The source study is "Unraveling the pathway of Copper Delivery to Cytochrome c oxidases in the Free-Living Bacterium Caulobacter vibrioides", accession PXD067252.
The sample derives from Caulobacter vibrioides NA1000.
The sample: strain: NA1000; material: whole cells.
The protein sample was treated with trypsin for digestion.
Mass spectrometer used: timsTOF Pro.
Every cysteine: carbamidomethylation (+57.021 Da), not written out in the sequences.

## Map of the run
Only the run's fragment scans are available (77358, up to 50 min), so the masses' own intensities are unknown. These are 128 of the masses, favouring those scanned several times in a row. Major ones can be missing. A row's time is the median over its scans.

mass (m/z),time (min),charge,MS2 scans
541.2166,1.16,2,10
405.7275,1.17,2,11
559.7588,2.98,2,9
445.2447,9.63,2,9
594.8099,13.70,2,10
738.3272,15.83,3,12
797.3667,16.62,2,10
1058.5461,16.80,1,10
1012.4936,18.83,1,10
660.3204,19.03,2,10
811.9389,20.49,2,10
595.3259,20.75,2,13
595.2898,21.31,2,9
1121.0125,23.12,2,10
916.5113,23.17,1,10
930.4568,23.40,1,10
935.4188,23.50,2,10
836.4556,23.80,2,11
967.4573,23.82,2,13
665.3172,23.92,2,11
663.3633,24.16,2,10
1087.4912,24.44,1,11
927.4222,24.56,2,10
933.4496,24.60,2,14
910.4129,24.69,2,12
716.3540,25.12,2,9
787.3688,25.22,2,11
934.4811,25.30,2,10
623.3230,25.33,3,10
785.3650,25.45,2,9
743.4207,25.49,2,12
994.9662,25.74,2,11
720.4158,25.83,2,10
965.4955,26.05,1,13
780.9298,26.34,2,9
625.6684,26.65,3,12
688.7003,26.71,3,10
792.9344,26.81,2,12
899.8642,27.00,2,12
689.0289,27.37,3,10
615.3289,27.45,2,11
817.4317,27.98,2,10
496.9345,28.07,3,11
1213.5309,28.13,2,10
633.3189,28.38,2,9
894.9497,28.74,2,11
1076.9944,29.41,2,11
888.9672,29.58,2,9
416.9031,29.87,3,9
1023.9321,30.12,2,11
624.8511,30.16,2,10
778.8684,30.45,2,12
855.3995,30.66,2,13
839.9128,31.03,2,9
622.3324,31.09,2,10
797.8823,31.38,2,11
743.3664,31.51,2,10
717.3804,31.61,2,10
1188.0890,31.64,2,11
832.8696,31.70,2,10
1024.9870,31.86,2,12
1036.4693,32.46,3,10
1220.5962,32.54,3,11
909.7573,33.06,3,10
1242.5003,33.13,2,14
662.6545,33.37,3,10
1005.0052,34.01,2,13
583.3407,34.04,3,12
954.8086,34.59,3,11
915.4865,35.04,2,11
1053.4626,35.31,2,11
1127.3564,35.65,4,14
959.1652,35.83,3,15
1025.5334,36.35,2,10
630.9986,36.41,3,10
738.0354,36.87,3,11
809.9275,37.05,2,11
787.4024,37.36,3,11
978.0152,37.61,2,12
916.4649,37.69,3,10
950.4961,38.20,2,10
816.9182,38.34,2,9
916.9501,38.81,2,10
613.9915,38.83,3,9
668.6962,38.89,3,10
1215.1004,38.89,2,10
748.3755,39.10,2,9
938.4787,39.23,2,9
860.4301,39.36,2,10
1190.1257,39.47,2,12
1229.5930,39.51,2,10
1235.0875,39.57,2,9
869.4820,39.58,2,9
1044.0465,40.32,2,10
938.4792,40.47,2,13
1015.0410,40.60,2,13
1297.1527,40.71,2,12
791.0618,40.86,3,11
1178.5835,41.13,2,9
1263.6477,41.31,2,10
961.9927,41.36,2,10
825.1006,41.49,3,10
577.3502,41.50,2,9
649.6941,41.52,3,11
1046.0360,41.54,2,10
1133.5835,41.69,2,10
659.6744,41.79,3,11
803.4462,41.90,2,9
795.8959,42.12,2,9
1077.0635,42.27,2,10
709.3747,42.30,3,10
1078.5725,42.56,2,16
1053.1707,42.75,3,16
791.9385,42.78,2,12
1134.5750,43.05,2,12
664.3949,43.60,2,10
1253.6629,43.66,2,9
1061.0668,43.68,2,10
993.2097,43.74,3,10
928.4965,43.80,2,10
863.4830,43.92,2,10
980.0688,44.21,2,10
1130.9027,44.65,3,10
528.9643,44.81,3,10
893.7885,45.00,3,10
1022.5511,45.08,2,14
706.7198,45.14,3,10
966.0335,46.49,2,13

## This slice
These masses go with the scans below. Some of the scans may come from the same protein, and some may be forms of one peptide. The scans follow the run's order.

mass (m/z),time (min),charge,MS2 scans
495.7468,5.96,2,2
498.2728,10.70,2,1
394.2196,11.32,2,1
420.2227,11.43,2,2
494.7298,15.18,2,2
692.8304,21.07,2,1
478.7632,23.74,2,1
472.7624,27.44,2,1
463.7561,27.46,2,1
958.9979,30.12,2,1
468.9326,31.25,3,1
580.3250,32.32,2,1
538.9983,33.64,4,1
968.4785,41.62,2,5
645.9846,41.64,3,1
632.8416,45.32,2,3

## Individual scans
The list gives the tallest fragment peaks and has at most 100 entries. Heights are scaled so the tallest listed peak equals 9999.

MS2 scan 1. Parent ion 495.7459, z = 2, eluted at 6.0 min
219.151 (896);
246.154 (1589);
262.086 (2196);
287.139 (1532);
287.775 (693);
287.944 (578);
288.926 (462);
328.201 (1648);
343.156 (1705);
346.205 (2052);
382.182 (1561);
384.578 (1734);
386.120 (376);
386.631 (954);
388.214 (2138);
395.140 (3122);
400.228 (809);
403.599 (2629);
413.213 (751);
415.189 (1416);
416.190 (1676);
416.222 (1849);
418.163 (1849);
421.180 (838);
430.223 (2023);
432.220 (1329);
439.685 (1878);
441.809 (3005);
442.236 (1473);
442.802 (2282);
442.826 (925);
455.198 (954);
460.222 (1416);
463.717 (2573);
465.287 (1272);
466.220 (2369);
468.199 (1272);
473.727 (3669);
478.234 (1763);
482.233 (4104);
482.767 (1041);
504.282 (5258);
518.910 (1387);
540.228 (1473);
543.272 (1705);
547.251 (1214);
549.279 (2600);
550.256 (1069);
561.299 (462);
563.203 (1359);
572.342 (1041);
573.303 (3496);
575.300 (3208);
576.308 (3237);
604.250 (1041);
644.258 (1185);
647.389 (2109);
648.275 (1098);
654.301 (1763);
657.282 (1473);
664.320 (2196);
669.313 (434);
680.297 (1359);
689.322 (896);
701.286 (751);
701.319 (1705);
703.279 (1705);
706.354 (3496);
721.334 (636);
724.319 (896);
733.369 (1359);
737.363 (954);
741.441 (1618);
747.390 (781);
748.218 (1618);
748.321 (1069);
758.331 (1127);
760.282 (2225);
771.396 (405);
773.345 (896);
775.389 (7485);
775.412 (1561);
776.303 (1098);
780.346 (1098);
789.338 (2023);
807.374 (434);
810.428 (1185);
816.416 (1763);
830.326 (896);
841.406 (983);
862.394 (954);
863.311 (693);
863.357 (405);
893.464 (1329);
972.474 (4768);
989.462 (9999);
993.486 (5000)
Peptide call: SQAEAASQAK [90%]
From: histidine kinase (CCNA_00760, A0A0H3C5H6)
Fragment matches:
287.14	b3
328.20	y3-H2O
346.21	y3
416.22	y4-NH3
504.28	y5
773.35	b8
775.39	y8

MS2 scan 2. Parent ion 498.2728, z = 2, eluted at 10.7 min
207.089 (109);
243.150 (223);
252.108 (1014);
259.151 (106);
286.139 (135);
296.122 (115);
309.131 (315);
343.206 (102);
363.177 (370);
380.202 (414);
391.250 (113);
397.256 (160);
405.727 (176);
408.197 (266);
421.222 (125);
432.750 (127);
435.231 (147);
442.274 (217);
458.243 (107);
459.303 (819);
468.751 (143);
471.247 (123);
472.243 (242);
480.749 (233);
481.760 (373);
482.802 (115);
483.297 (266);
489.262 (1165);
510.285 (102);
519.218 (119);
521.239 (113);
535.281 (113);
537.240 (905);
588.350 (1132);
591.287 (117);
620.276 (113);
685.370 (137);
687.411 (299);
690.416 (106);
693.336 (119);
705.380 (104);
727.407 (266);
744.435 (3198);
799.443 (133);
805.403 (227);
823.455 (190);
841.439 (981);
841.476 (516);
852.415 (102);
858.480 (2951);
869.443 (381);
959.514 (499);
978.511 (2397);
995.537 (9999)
Peptide call: HNGVEVGKR [99%]
From: DUF1993 domain-containing protein (CCNA_03769, A0A0H3CD32)
Fragment matches:
252.11	b2
286.14	internal-GVE
309.13	b3
343.21	y3-NH3
380.20	a4
408.20	b4
421.22	y8-NH3++
442.27	y4-NH3
459.30	y4
489.26	prec-H2O++
537.24	b5
588.35	y5
687.41	y6
693.34	b7
727.41	y7-NH3
744.44	y7
841.44	y8-NH3
858.48	y8
995.54	prec

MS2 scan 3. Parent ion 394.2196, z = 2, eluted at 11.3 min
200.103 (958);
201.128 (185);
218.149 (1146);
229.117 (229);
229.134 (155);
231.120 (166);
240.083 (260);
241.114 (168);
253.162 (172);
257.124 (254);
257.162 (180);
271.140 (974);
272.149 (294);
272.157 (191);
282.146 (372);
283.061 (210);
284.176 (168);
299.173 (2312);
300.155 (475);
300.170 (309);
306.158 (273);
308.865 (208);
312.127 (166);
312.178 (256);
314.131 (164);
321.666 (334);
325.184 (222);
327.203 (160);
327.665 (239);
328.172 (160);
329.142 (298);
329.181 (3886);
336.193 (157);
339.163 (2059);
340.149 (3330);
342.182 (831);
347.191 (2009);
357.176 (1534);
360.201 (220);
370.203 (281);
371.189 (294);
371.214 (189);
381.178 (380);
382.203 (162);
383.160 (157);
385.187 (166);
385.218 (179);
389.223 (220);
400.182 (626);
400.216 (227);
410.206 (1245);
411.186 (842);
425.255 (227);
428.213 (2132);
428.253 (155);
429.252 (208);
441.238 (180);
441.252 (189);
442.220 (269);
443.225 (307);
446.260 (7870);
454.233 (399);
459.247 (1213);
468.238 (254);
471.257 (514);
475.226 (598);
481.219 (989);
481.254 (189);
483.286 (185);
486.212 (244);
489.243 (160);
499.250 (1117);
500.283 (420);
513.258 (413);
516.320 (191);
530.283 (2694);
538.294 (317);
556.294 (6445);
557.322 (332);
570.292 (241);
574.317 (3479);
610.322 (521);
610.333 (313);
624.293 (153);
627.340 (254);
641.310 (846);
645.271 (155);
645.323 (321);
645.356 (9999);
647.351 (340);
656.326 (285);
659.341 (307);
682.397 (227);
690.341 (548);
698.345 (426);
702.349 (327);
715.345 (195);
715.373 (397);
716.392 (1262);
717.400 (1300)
Peptide call: AAAQVEAK [99%]
From: DUF1993 domain-containing protein (CCNA_03769, A0A0H3CD32)
Fragment matches:
218.15	y2
271.14	internal-AAQ
282.15	internal-VEA-H2O
299.17	internal-AQV
300.16	internal-VEA
329.18	y3-H2O
339.16	internal-QVE-H2O
342.18	b4
347.19	y3
357.18	internal-QVE
385.22	prec-H2O++
428.21	internal-AQVE
428.25	y4-H2O
441.25	b5
446.26	y4
570.29	b6
574.32	y5
624.29	b7-NH3
627.34	y6-H2O
645.36	y6
716.39	y7

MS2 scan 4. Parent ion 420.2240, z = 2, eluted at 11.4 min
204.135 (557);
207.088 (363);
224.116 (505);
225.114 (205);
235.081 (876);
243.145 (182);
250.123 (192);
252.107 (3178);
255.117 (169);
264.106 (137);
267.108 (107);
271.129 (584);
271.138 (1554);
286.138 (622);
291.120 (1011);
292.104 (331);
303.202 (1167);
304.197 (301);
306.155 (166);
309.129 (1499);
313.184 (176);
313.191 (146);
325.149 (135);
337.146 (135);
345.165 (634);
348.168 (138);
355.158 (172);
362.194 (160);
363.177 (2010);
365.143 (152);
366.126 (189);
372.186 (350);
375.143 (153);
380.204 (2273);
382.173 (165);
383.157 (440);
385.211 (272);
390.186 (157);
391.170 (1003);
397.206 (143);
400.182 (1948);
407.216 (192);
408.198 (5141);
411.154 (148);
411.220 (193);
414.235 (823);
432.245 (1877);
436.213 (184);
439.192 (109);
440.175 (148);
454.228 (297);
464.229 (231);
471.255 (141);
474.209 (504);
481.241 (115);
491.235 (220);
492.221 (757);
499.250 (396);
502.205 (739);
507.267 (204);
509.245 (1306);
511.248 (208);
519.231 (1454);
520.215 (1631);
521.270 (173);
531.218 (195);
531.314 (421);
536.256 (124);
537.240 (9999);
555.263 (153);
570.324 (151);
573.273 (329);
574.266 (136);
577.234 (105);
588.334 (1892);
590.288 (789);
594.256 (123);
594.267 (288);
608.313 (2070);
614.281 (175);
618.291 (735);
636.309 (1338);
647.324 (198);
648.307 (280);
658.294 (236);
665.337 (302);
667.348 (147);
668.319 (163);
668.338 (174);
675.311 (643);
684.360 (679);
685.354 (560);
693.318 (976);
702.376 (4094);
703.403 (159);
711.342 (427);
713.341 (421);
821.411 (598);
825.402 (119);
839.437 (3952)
Compared with scan 2, this peptide measures about 156.10 Da lighter. The peaks in common include that scan's b2, b3, b4 and b5. Shifted by that mass: that scan's y4 to 303.20 (y3 here), y5 to 432.25 (y4 here), y6 to 531.31 (y5 here), y7 to 588.33 (y6 here), y8 to 702.38 (y7 here).
Peptide call: HNGVEVGK [99%]
From: DUF1993 domain-containing protein (CCNA_03769, A0A0H3CD32)
Fragment matches:
204.14	y2
224.12	a2
235.08	b2-NH3
252.11	b2
271.14	internal-NGV
286.14	internal-GVE
291.12	b3-H2O
292.10	b3-NH3
303.20	y3
309.13	b3
380.20	a4
390.19	b4-H2O
391.17	b4-NH3
400.18	internal-NGVE
408.20	b4
411.22	prec-H2O++
414.24	y4-H2O
432.25	y4
509.25	a5
519.23	b5-H2O
520.22	b5-NH3
531.31	y5
537.24	b5
570.32	y6-H2O
588.33	y6
608.31	a6
618.29	b6-H2O
636.31	b6
684.36	y7-H2O
685.35	y7-NH3
702.38	y7
839.44	prec

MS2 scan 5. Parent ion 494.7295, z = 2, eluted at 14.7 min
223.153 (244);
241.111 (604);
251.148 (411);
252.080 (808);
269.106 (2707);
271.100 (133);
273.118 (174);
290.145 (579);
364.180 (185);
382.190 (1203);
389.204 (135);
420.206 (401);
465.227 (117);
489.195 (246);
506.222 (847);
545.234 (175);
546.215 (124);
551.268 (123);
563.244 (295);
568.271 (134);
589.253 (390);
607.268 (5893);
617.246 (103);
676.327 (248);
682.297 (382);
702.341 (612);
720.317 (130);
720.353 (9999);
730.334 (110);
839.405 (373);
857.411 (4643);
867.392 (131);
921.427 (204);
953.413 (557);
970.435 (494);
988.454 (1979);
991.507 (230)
Peptide call: MHLTSEDR [99%]
From: Carboxypeptidase G2 (CCNA_01677, A0A0H3C8N3)
Fragment matches:
223.15	internal-HL-CO
241.11	a2
251.15	internal-HL
269.11	b2
273.12	y2-NH3
290.15	y2
364.18	b3-H2O
382.19	b3
420.21	y7-H2O++
465.23	b4-H2O
489.20	y4-NH3
506.22	y4
589.25	y5-H2O
607.27	y5
702.34	y6-H2O
720.35	y6
839.41	y7-H2O
857.41	y7
988.45	prec

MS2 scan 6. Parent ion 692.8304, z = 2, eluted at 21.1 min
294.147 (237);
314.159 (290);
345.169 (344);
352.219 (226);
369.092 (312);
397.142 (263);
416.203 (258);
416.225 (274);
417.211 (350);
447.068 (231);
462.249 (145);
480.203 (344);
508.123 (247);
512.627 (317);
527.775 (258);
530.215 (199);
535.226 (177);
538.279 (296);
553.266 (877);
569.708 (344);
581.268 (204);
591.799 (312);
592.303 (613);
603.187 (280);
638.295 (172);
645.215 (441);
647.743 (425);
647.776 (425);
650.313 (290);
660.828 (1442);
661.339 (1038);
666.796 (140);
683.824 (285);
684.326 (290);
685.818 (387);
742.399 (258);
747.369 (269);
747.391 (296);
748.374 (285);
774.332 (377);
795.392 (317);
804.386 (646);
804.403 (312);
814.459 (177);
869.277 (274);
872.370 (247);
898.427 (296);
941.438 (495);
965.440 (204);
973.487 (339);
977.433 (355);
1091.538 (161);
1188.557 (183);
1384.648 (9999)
Peptide call: SDGALHGPGIADM[Oxidation]K [90%]
From: Carboxypeptidase G2 (CCNA_01677, A0A0H3C8N3)
Fragment matches:
294.15	y2
480.20	y4
527.78	y10++
581.27	b6
591.80	y12++
638.30	b7
650.31	y6
660.83	prec-CH4SO++
683.82	prec-H2O++
684.33	prec-NH3++
747.37	y7
804.39	y8
941.44	y9
1384.65	prec

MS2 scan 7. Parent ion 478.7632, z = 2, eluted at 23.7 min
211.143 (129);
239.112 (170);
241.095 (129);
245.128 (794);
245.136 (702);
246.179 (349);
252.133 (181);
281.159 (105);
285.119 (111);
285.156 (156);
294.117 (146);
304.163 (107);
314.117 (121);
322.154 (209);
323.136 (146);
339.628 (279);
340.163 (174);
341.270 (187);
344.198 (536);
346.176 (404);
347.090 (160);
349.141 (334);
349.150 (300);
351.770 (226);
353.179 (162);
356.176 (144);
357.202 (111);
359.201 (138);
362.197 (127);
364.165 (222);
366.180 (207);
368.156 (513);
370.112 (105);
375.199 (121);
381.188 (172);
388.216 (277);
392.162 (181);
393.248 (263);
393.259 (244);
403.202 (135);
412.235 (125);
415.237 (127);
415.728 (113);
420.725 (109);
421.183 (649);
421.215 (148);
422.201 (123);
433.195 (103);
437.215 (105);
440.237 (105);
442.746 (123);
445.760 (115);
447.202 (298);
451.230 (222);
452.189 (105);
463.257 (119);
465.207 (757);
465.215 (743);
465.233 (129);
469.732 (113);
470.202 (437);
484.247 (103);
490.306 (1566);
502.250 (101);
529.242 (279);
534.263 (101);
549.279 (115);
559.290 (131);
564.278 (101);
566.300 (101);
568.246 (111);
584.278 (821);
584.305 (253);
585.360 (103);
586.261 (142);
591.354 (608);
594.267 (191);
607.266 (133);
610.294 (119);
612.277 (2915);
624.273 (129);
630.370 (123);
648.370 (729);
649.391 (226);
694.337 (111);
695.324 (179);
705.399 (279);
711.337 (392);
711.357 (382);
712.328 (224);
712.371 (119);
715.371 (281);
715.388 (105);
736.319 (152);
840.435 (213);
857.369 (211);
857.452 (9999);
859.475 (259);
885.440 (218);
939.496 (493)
Peptide call: unidentified

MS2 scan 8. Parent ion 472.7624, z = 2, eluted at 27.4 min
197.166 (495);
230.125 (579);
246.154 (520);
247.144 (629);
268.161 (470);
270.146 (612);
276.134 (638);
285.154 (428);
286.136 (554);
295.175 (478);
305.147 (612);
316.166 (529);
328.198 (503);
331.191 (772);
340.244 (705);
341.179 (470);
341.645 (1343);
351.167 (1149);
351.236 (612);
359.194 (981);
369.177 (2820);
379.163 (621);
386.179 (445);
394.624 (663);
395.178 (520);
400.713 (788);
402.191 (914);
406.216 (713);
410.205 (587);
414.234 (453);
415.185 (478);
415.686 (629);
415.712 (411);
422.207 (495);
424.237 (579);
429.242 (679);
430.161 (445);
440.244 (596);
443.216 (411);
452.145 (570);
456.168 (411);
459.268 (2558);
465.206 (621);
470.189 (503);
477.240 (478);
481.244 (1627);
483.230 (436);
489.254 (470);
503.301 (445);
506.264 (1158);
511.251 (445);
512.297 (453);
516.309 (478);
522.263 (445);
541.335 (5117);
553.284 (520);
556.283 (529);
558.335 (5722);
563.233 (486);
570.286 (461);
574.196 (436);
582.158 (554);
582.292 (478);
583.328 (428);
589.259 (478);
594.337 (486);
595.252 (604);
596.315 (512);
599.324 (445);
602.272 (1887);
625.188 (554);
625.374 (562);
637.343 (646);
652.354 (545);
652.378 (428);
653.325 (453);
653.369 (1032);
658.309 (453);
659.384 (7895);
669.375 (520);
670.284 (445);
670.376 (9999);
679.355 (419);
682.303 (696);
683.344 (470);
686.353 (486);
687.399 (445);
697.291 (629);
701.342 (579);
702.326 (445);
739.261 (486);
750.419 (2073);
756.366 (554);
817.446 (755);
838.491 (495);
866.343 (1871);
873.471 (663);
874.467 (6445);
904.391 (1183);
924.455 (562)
Peptide call: DGLTVNVAR [90%]
From: Carboxypeptidase G2 (CCNA_01677, A0A0H3C8N3)
Fragment matches:
246.15	y2
285.15	internal-NVA
286.14	b3
328.20	y3-NH3
369.18	b4-H2O
414.23	internal-TVNV
459.27	y4
558.34	y5
582.29	b6-H2O
659.38	y6

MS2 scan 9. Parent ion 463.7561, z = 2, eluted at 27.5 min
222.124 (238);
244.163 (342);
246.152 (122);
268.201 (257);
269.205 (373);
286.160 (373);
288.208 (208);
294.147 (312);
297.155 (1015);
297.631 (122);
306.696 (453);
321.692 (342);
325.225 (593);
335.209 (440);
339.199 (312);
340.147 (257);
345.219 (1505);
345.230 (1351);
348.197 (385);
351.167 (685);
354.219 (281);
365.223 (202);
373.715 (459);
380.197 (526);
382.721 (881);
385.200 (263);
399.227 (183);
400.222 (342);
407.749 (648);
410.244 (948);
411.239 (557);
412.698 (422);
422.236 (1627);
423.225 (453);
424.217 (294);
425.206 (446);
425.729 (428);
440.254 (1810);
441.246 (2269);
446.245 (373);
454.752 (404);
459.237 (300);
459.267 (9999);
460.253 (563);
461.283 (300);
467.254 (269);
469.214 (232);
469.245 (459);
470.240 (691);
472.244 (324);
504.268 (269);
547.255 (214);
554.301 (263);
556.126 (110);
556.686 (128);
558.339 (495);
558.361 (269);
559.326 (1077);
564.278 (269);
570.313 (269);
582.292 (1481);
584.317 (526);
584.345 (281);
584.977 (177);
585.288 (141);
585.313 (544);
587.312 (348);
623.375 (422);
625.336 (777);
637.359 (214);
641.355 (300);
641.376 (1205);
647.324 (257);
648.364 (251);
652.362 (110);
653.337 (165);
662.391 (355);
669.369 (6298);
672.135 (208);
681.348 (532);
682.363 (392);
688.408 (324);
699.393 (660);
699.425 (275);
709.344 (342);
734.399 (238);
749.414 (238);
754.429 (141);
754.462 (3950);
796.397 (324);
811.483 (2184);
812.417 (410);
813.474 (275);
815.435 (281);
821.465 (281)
Compared with scan 8, the neutral mass is about 18.01 Da lighter. Shared peaks include that scan's y4 and y5. Shifted by that mass: that scan's y6 to 641.38.
Peptide call: DGLT[Dehydrated]VNVAR [90%]
From: Carboxypeptidase G2 (CCNA_01677, A0A0H3C8N3)
Fragment matches:
297.16	internal-T[Dehydrated]VN
345.23	y3
351.17	b4-H2O
410.24	internal-LT[Dehydrated]VN
454.75	prec-H2O++
459.27	y4
558.34	y5
564.28	b6-H2O
582.29	b6
641.38	y6
754.46	y7
811.48	y8

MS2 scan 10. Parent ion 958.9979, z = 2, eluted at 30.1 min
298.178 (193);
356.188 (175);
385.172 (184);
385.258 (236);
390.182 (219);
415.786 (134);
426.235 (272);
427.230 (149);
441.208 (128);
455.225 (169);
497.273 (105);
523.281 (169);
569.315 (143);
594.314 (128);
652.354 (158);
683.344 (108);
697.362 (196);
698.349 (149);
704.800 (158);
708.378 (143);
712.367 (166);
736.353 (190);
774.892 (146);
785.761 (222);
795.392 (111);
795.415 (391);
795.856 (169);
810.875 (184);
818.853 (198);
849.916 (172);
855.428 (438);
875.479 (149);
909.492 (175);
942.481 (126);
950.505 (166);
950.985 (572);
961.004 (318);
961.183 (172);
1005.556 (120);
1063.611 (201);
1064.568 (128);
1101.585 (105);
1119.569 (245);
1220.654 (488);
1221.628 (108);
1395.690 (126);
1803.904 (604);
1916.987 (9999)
Peptide call: LPSAGAAETGGPLSGEHPLR [99%]
From: histidine kinase (CCNA_00760, A0A0H3C5H6)
Fragment matches:
298.18	b3
385.26	y3
426.24	b5
455.23	internal-PSAGAA
497.27	b6
523.28	y10-NH3++
697.36	b8
708.38	y6
774.89	y16++
795.42	y7
855.43	b10
950.51	prec-NH3++
1005.56	y9
1101.59	y11-H2O
1220.65	y12
1395.69	b16
1803.90	y19
1916.99	prec

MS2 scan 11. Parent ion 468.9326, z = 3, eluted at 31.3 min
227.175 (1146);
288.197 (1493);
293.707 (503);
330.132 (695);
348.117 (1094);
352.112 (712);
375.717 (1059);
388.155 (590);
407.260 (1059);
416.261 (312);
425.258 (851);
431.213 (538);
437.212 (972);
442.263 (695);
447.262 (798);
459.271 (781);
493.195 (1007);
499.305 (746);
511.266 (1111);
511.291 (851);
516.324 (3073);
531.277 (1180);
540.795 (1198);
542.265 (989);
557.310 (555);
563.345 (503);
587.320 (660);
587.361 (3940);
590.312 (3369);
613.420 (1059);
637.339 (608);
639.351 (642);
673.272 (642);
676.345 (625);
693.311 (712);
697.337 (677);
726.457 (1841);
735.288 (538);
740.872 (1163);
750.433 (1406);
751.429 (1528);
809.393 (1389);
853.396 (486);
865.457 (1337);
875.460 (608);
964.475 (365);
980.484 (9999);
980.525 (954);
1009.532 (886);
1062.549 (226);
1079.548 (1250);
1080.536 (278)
Peptide call: LLVVDDYAVNRK [99%]
From: histidine kinase (CCNA_00760, A0A0H3C5H6)
Fragment matches:
227.18	b2
330.13	internal-VDD
375.72	y6++
493.20	internal-VDDY
499.31	y4-NH3
516.32	y4
531.28	y9-H2O++
587.36	y5
637.34	y11-H2O++
750.43	y6
865.46	y7
980.48	y8
1079.55	y9

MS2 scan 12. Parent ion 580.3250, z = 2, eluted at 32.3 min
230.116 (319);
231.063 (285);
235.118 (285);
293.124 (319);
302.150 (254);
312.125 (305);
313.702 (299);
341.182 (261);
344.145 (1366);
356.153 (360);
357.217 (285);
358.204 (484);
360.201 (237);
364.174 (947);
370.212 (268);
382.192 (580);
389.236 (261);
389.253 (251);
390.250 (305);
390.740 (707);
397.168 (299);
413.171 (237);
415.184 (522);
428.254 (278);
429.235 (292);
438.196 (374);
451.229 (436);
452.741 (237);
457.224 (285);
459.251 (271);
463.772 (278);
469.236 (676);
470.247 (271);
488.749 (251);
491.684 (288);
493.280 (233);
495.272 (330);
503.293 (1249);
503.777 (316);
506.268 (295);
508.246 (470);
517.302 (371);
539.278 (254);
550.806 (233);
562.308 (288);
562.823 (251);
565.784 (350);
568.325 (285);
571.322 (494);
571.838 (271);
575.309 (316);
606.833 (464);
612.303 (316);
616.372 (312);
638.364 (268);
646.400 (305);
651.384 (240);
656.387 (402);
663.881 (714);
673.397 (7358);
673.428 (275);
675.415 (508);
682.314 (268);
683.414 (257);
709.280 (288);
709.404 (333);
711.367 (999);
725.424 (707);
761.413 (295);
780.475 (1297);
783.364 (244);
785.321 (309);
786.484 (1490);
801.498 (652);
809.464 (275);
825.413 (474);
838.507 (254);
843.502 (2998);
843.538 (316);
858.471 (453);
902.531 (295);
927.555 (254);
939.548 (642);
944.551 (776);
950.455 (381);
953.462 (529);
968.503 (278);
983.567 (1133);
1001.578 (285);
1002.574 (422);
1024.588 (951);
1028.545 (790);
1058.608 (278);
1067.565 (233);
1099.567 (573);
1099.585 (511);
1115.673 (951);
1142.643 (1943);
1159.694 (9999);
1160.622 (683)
Peptide call: TGGTGLGLNITR [99%]
From: histidine kinase (CCNA_00760, A0A0H3C5H6)
Fragment matches:
356.15	b5-H2O
389.25	y3
463.77	y9-H2O++
469.24	b6-H2O
503.29	y4
571.32	prec-H2O++
616.37	y5
673.40	y6
786.48	y7
843.50	y8
944.55	y9
968.50	b11-NH3
983.57	y10-H2O
1001.58	y10
1058.61	y11

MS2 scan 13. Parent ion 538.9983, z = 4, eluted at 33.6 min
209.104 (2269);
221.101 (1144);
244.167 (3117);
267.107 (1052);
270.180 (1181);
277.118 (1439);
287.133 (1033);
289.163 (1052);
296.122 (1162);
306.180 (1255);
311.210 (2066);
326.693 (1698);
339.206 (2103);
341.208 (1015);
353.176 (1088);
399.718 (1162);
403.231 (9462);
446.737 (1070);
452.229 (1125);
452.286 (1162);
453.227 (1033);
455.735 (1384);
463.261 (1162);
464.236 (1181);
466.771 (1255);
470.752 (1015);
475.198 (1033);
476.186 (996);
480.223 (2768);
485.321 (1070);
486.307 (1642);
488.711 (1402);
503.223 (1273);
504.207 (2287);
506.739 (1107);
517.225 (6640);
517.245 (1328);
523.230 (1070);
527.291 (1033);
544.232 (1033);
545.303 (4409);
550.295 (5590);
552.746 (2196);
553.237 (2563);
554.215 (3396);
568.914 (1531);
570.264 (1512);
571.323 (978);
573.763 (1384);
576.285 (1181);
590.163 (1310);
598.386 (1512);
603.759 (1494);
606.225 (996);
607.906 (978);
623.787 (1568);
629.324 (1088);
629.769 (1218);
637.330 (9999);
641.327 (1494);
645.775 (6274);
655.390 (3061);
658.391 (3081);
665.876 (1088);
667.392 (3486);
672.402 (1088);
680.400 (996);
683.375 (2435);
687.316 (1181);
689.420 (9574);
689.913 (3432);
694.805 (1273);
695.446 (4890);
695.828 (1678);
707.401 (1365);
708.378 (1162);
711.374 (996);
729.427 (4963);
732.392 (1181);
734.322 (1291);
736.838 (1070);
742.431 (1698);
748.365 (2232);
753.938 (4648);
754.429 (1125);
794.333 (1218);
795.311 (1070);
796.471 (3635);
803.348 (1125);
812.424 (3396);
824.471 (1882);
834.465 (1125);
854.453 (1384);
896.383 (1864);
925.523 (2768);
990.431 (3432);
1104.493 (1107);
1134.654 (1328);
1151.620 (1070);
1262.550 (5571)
Peptide call: GGDIHSEAEHAWPESFVER [90%]
From: Carboxypeptidase G2 (CCNA_01677, A0A0H3C8N3)
Fragment matches:
287.13	y2-NH3
403.23	y3
452.23	a5
480.22	b5
517.23	b10++
550.30	y4
552.75	b11++
637.33	y5
645.78	b12++
748.37	y6-H2O
896.38	b9

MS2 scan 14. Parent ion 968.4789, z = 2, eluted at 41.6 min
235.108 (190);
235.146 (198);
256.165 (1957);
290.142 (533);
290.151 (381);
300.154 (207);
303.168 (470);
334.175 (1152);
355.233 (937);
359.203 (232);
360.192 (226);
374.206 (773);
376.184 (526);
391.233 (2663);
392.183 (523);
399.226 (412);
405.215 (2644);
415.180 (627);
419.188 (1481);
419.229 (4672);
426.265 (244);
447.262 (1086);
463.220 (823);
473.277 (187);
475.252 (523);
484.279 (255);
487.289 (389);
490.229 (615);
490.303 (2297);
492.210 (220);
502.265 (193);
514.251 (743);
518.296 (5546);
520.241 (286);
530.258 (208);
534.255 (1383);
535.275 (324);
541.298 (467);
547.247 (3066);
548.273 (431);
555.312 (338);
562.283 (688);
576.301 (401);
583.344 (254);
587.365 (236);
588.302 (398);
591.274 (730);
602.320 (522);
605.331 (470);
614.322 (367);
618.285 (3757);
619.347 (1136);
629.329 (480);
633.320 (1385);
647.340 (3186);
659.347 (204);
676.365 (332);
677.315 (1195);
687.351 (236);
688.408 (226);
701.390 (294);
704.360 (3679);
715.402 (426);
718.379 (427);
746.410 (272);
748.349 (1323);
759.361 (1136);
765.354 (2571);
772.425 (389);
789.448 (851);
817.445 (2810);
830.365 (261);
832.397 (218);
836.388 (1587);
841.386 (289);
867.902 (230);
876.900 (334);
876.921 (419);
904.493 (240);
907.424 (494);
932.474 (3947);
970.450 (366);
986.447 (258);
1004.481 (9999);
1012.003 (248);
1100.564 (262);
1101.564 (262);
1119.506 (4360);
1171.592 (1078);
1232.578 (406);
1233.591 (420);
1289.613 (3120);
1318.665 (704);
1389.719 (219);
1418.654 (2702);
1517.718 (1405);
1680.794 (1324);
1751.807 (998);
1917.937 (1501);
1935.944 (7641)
Peptide call: AIAYVEGLDPAAFAGAEDR [99%]
From: DUF1993 domain-containing protein (CCNA_03769, A0A0H3CD32)
Fragment matches:
235.11	internal-AY
256.17	b3
290.14	y2
290.15	internal-AAF
300.15	internal-EGL
334.18	internal-AYV
391.23	a4
392.18	internal-YVE
399.23	internal-VEGL
415.18	internal-EGLD
419.19	y3
419.23	b4
447.26	internal-IAYV
463.22	internal-AYVE
490.23	y4
490.30	a5
518.30	b5
547.25	y5
618.29	y6
619.35	a6
629.33	b6-H2O
647.34	b6
676.37	a7
704.36	b7
759.36	y15++
765.35	y7
789.45	a8
817.45	b8
836.39	y8
867.90	y17-NH3++
907.42	y9
932.47	b9
1004.48	y10
1100.56	b11
1101.56	b11 iso1
1119.51	y11
1171.59	b12
1232.58	y12
1233.59	y12 iso1
1289.61	y13
1318.67	b13
1389.72	b14
1418.65	y14
1517.72	y15
1680.79	y16
1751.81	y17
1935.94	prec

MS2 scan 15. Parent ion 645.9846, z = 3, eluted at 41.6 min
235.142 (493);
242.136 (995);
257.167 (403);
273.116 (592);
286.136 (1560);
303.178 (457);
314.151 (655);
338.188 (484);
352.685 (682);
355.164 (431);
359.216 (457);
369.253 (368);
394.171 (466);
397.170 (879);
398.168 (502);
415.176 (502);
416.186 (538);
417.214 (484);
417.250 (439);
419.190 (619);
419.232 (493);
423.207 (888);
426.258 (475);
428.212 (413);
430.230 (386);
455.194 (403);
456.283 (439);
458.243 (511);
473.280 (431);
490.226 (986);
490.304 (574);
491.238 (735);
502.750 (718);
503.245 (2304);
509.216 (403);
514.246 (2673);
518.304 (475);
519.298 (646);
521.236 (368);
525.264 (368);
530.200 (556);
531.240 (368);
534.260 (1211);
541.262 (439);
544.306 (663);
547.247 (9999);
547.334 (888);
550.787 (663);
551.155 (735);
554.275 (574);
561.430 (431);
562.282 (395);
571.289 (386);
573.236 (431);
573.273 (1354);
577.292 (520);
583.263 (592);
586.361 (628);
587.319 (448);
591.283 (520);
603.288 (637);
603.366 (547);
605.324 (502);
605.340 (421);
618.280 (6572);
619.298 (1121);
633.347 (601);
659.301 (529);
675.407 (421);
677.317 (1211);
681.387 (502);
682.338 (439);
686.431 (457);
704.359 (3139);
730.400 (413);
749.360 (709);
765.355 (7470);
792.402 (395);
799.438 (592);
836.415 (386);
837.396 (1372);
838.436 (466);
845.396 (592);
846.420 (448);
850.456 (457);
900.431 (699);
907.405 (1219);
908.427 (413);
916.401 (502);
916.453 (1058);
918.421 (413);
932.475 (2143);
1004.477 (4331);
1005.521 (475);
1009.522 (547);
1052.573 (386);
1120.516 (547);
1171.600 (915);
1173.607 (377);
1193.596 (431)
Same neutral mass as scan 14, at another charge and at about the same time. Shared peaks include that scan's b9, b12, y3, y4, y5, y6, y7 and y10.
Peptide call: AIAYVEGLDPAAFAGAEDR [99%]
From: DUF1993 domain-containing protein (CCNA_03769, A0A0H3CD32)
Fragment matches:
273.12	y2-NH3
355.16	internal-DPAA
419.19	y3
419.23	b4
458.24	internal-PAAFA
490.23	y4
490.30	a5
502.75	y10++
518.30	b5
547.25	y5
618.28	y6
704.36	b7
765.36	y7
799.44	b8-H2O
932.48	b9
1004.48	y10
1171.60	b12

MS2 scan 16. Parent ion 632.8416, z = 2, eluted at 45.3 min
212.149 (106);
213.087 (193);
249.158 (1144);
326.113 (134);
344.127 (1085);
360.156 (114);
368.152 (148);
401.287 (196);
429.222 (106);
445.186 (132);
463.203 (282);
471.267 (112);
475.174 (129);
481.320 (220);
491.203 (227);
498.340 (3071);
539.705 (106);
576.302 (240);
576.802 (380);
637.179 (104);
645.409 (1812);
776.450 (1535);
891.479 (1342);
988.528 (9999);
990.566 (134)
Peptide call: LYPDMFPLIR [99%]
From: DUF1993 domain-containing protein (CCNA_03769, A0A0H3CD32)
Fragment matches:
213.09	internal-PD
249.16	a2
344.13	internal-PDM
401.29	y3
481.32	y4-NH3
498.34	y4
576.30	y9++
645.41	y5
776.45	y6
891.48	y7
988.53	y8

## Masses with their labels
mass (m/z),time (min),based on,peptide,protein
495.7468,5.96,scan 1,SQAEAASQAK,histidine kinase (A0A0H3C5H6)
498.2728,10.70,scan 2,HNGVEVGKR,DUF1993 domain-containing protein (A0A0H3CD32)
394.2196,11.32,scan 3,AAAQVEAK,DUF1993 domain-containing protein (A0A0H3CD32)
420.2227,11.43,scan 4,HNGVEVGK,DUF1993 domain-containing protein (A0A0H3CD32)
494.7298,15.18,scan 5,MHLTSEDR,Carboxypeptidase G2 (A0A0H3C8N3)
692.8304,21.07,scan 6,SDGALHGPGIADM[Oxidation]K,Carboxypeptidase G2 (A0A0H3C8N3)
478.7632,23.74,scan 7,not assigned,-
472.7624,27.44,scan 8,DGLTVNVAR,Carboxypeptidase G2 (A0A0H3C8N3)
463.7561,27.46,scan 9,DGLT[Dehydrated]VNVAR,Carboxypeptidase G2 (A0A0H3C8N3)
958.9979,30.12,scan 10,LPSAGAAETGGPLSGEHPLR,histidine kinase (A0A0H3C5H6)
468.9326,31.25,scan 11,LLVVDDYAVNRK,histidine kinase (A0A0H3C5H6)
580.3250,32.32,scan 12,TGGTGLGLNITR,histidine kinase (A0A0H3C5H6)
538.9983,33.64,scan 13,GGDIHSEAEHAWPESFVER,Carboxypeptidase G2 (A0A0H3C8N3)
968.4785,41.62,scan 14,AIAYVEGLDPAAFAGAEDR,DUF1993 domain-containing protein (A0A0H3CD32)
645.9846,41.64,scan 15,AIAYVEGLDPAAFAGAEDR,DUF1993 domain-containing protein (A0A0H3CD32)
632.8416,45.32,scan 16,LYPDMFPLIR,DUF1993 domain-containing protein (A0A0H3CD32)

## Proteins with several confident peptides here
- Scans 1, 10, 11 and 12: 4 peptides of histidine kinase (CCNA_00760, A0A0H3C5H6). These scans cover residues 192-201, 388-399 and 429-460 of its 566 residues.
- Scans 2, 3, 4, 14, 15 and 16: 5 peptides of DUF1993 domain-containing protein (CCNA_03769, A0A0H3CD32). These scans cover residues 27-34, 46-55, 96-114 and 154-162 of its 168 residues.
- Scans 5, 6, 8, 9 and 13: 4 peptides of Carboxypeptidase G2 (CCNA_01677, A0A0H3C8N3). These scans cover residues 1-8, 120-133, 248-256 and 368-386 of its 414 residues.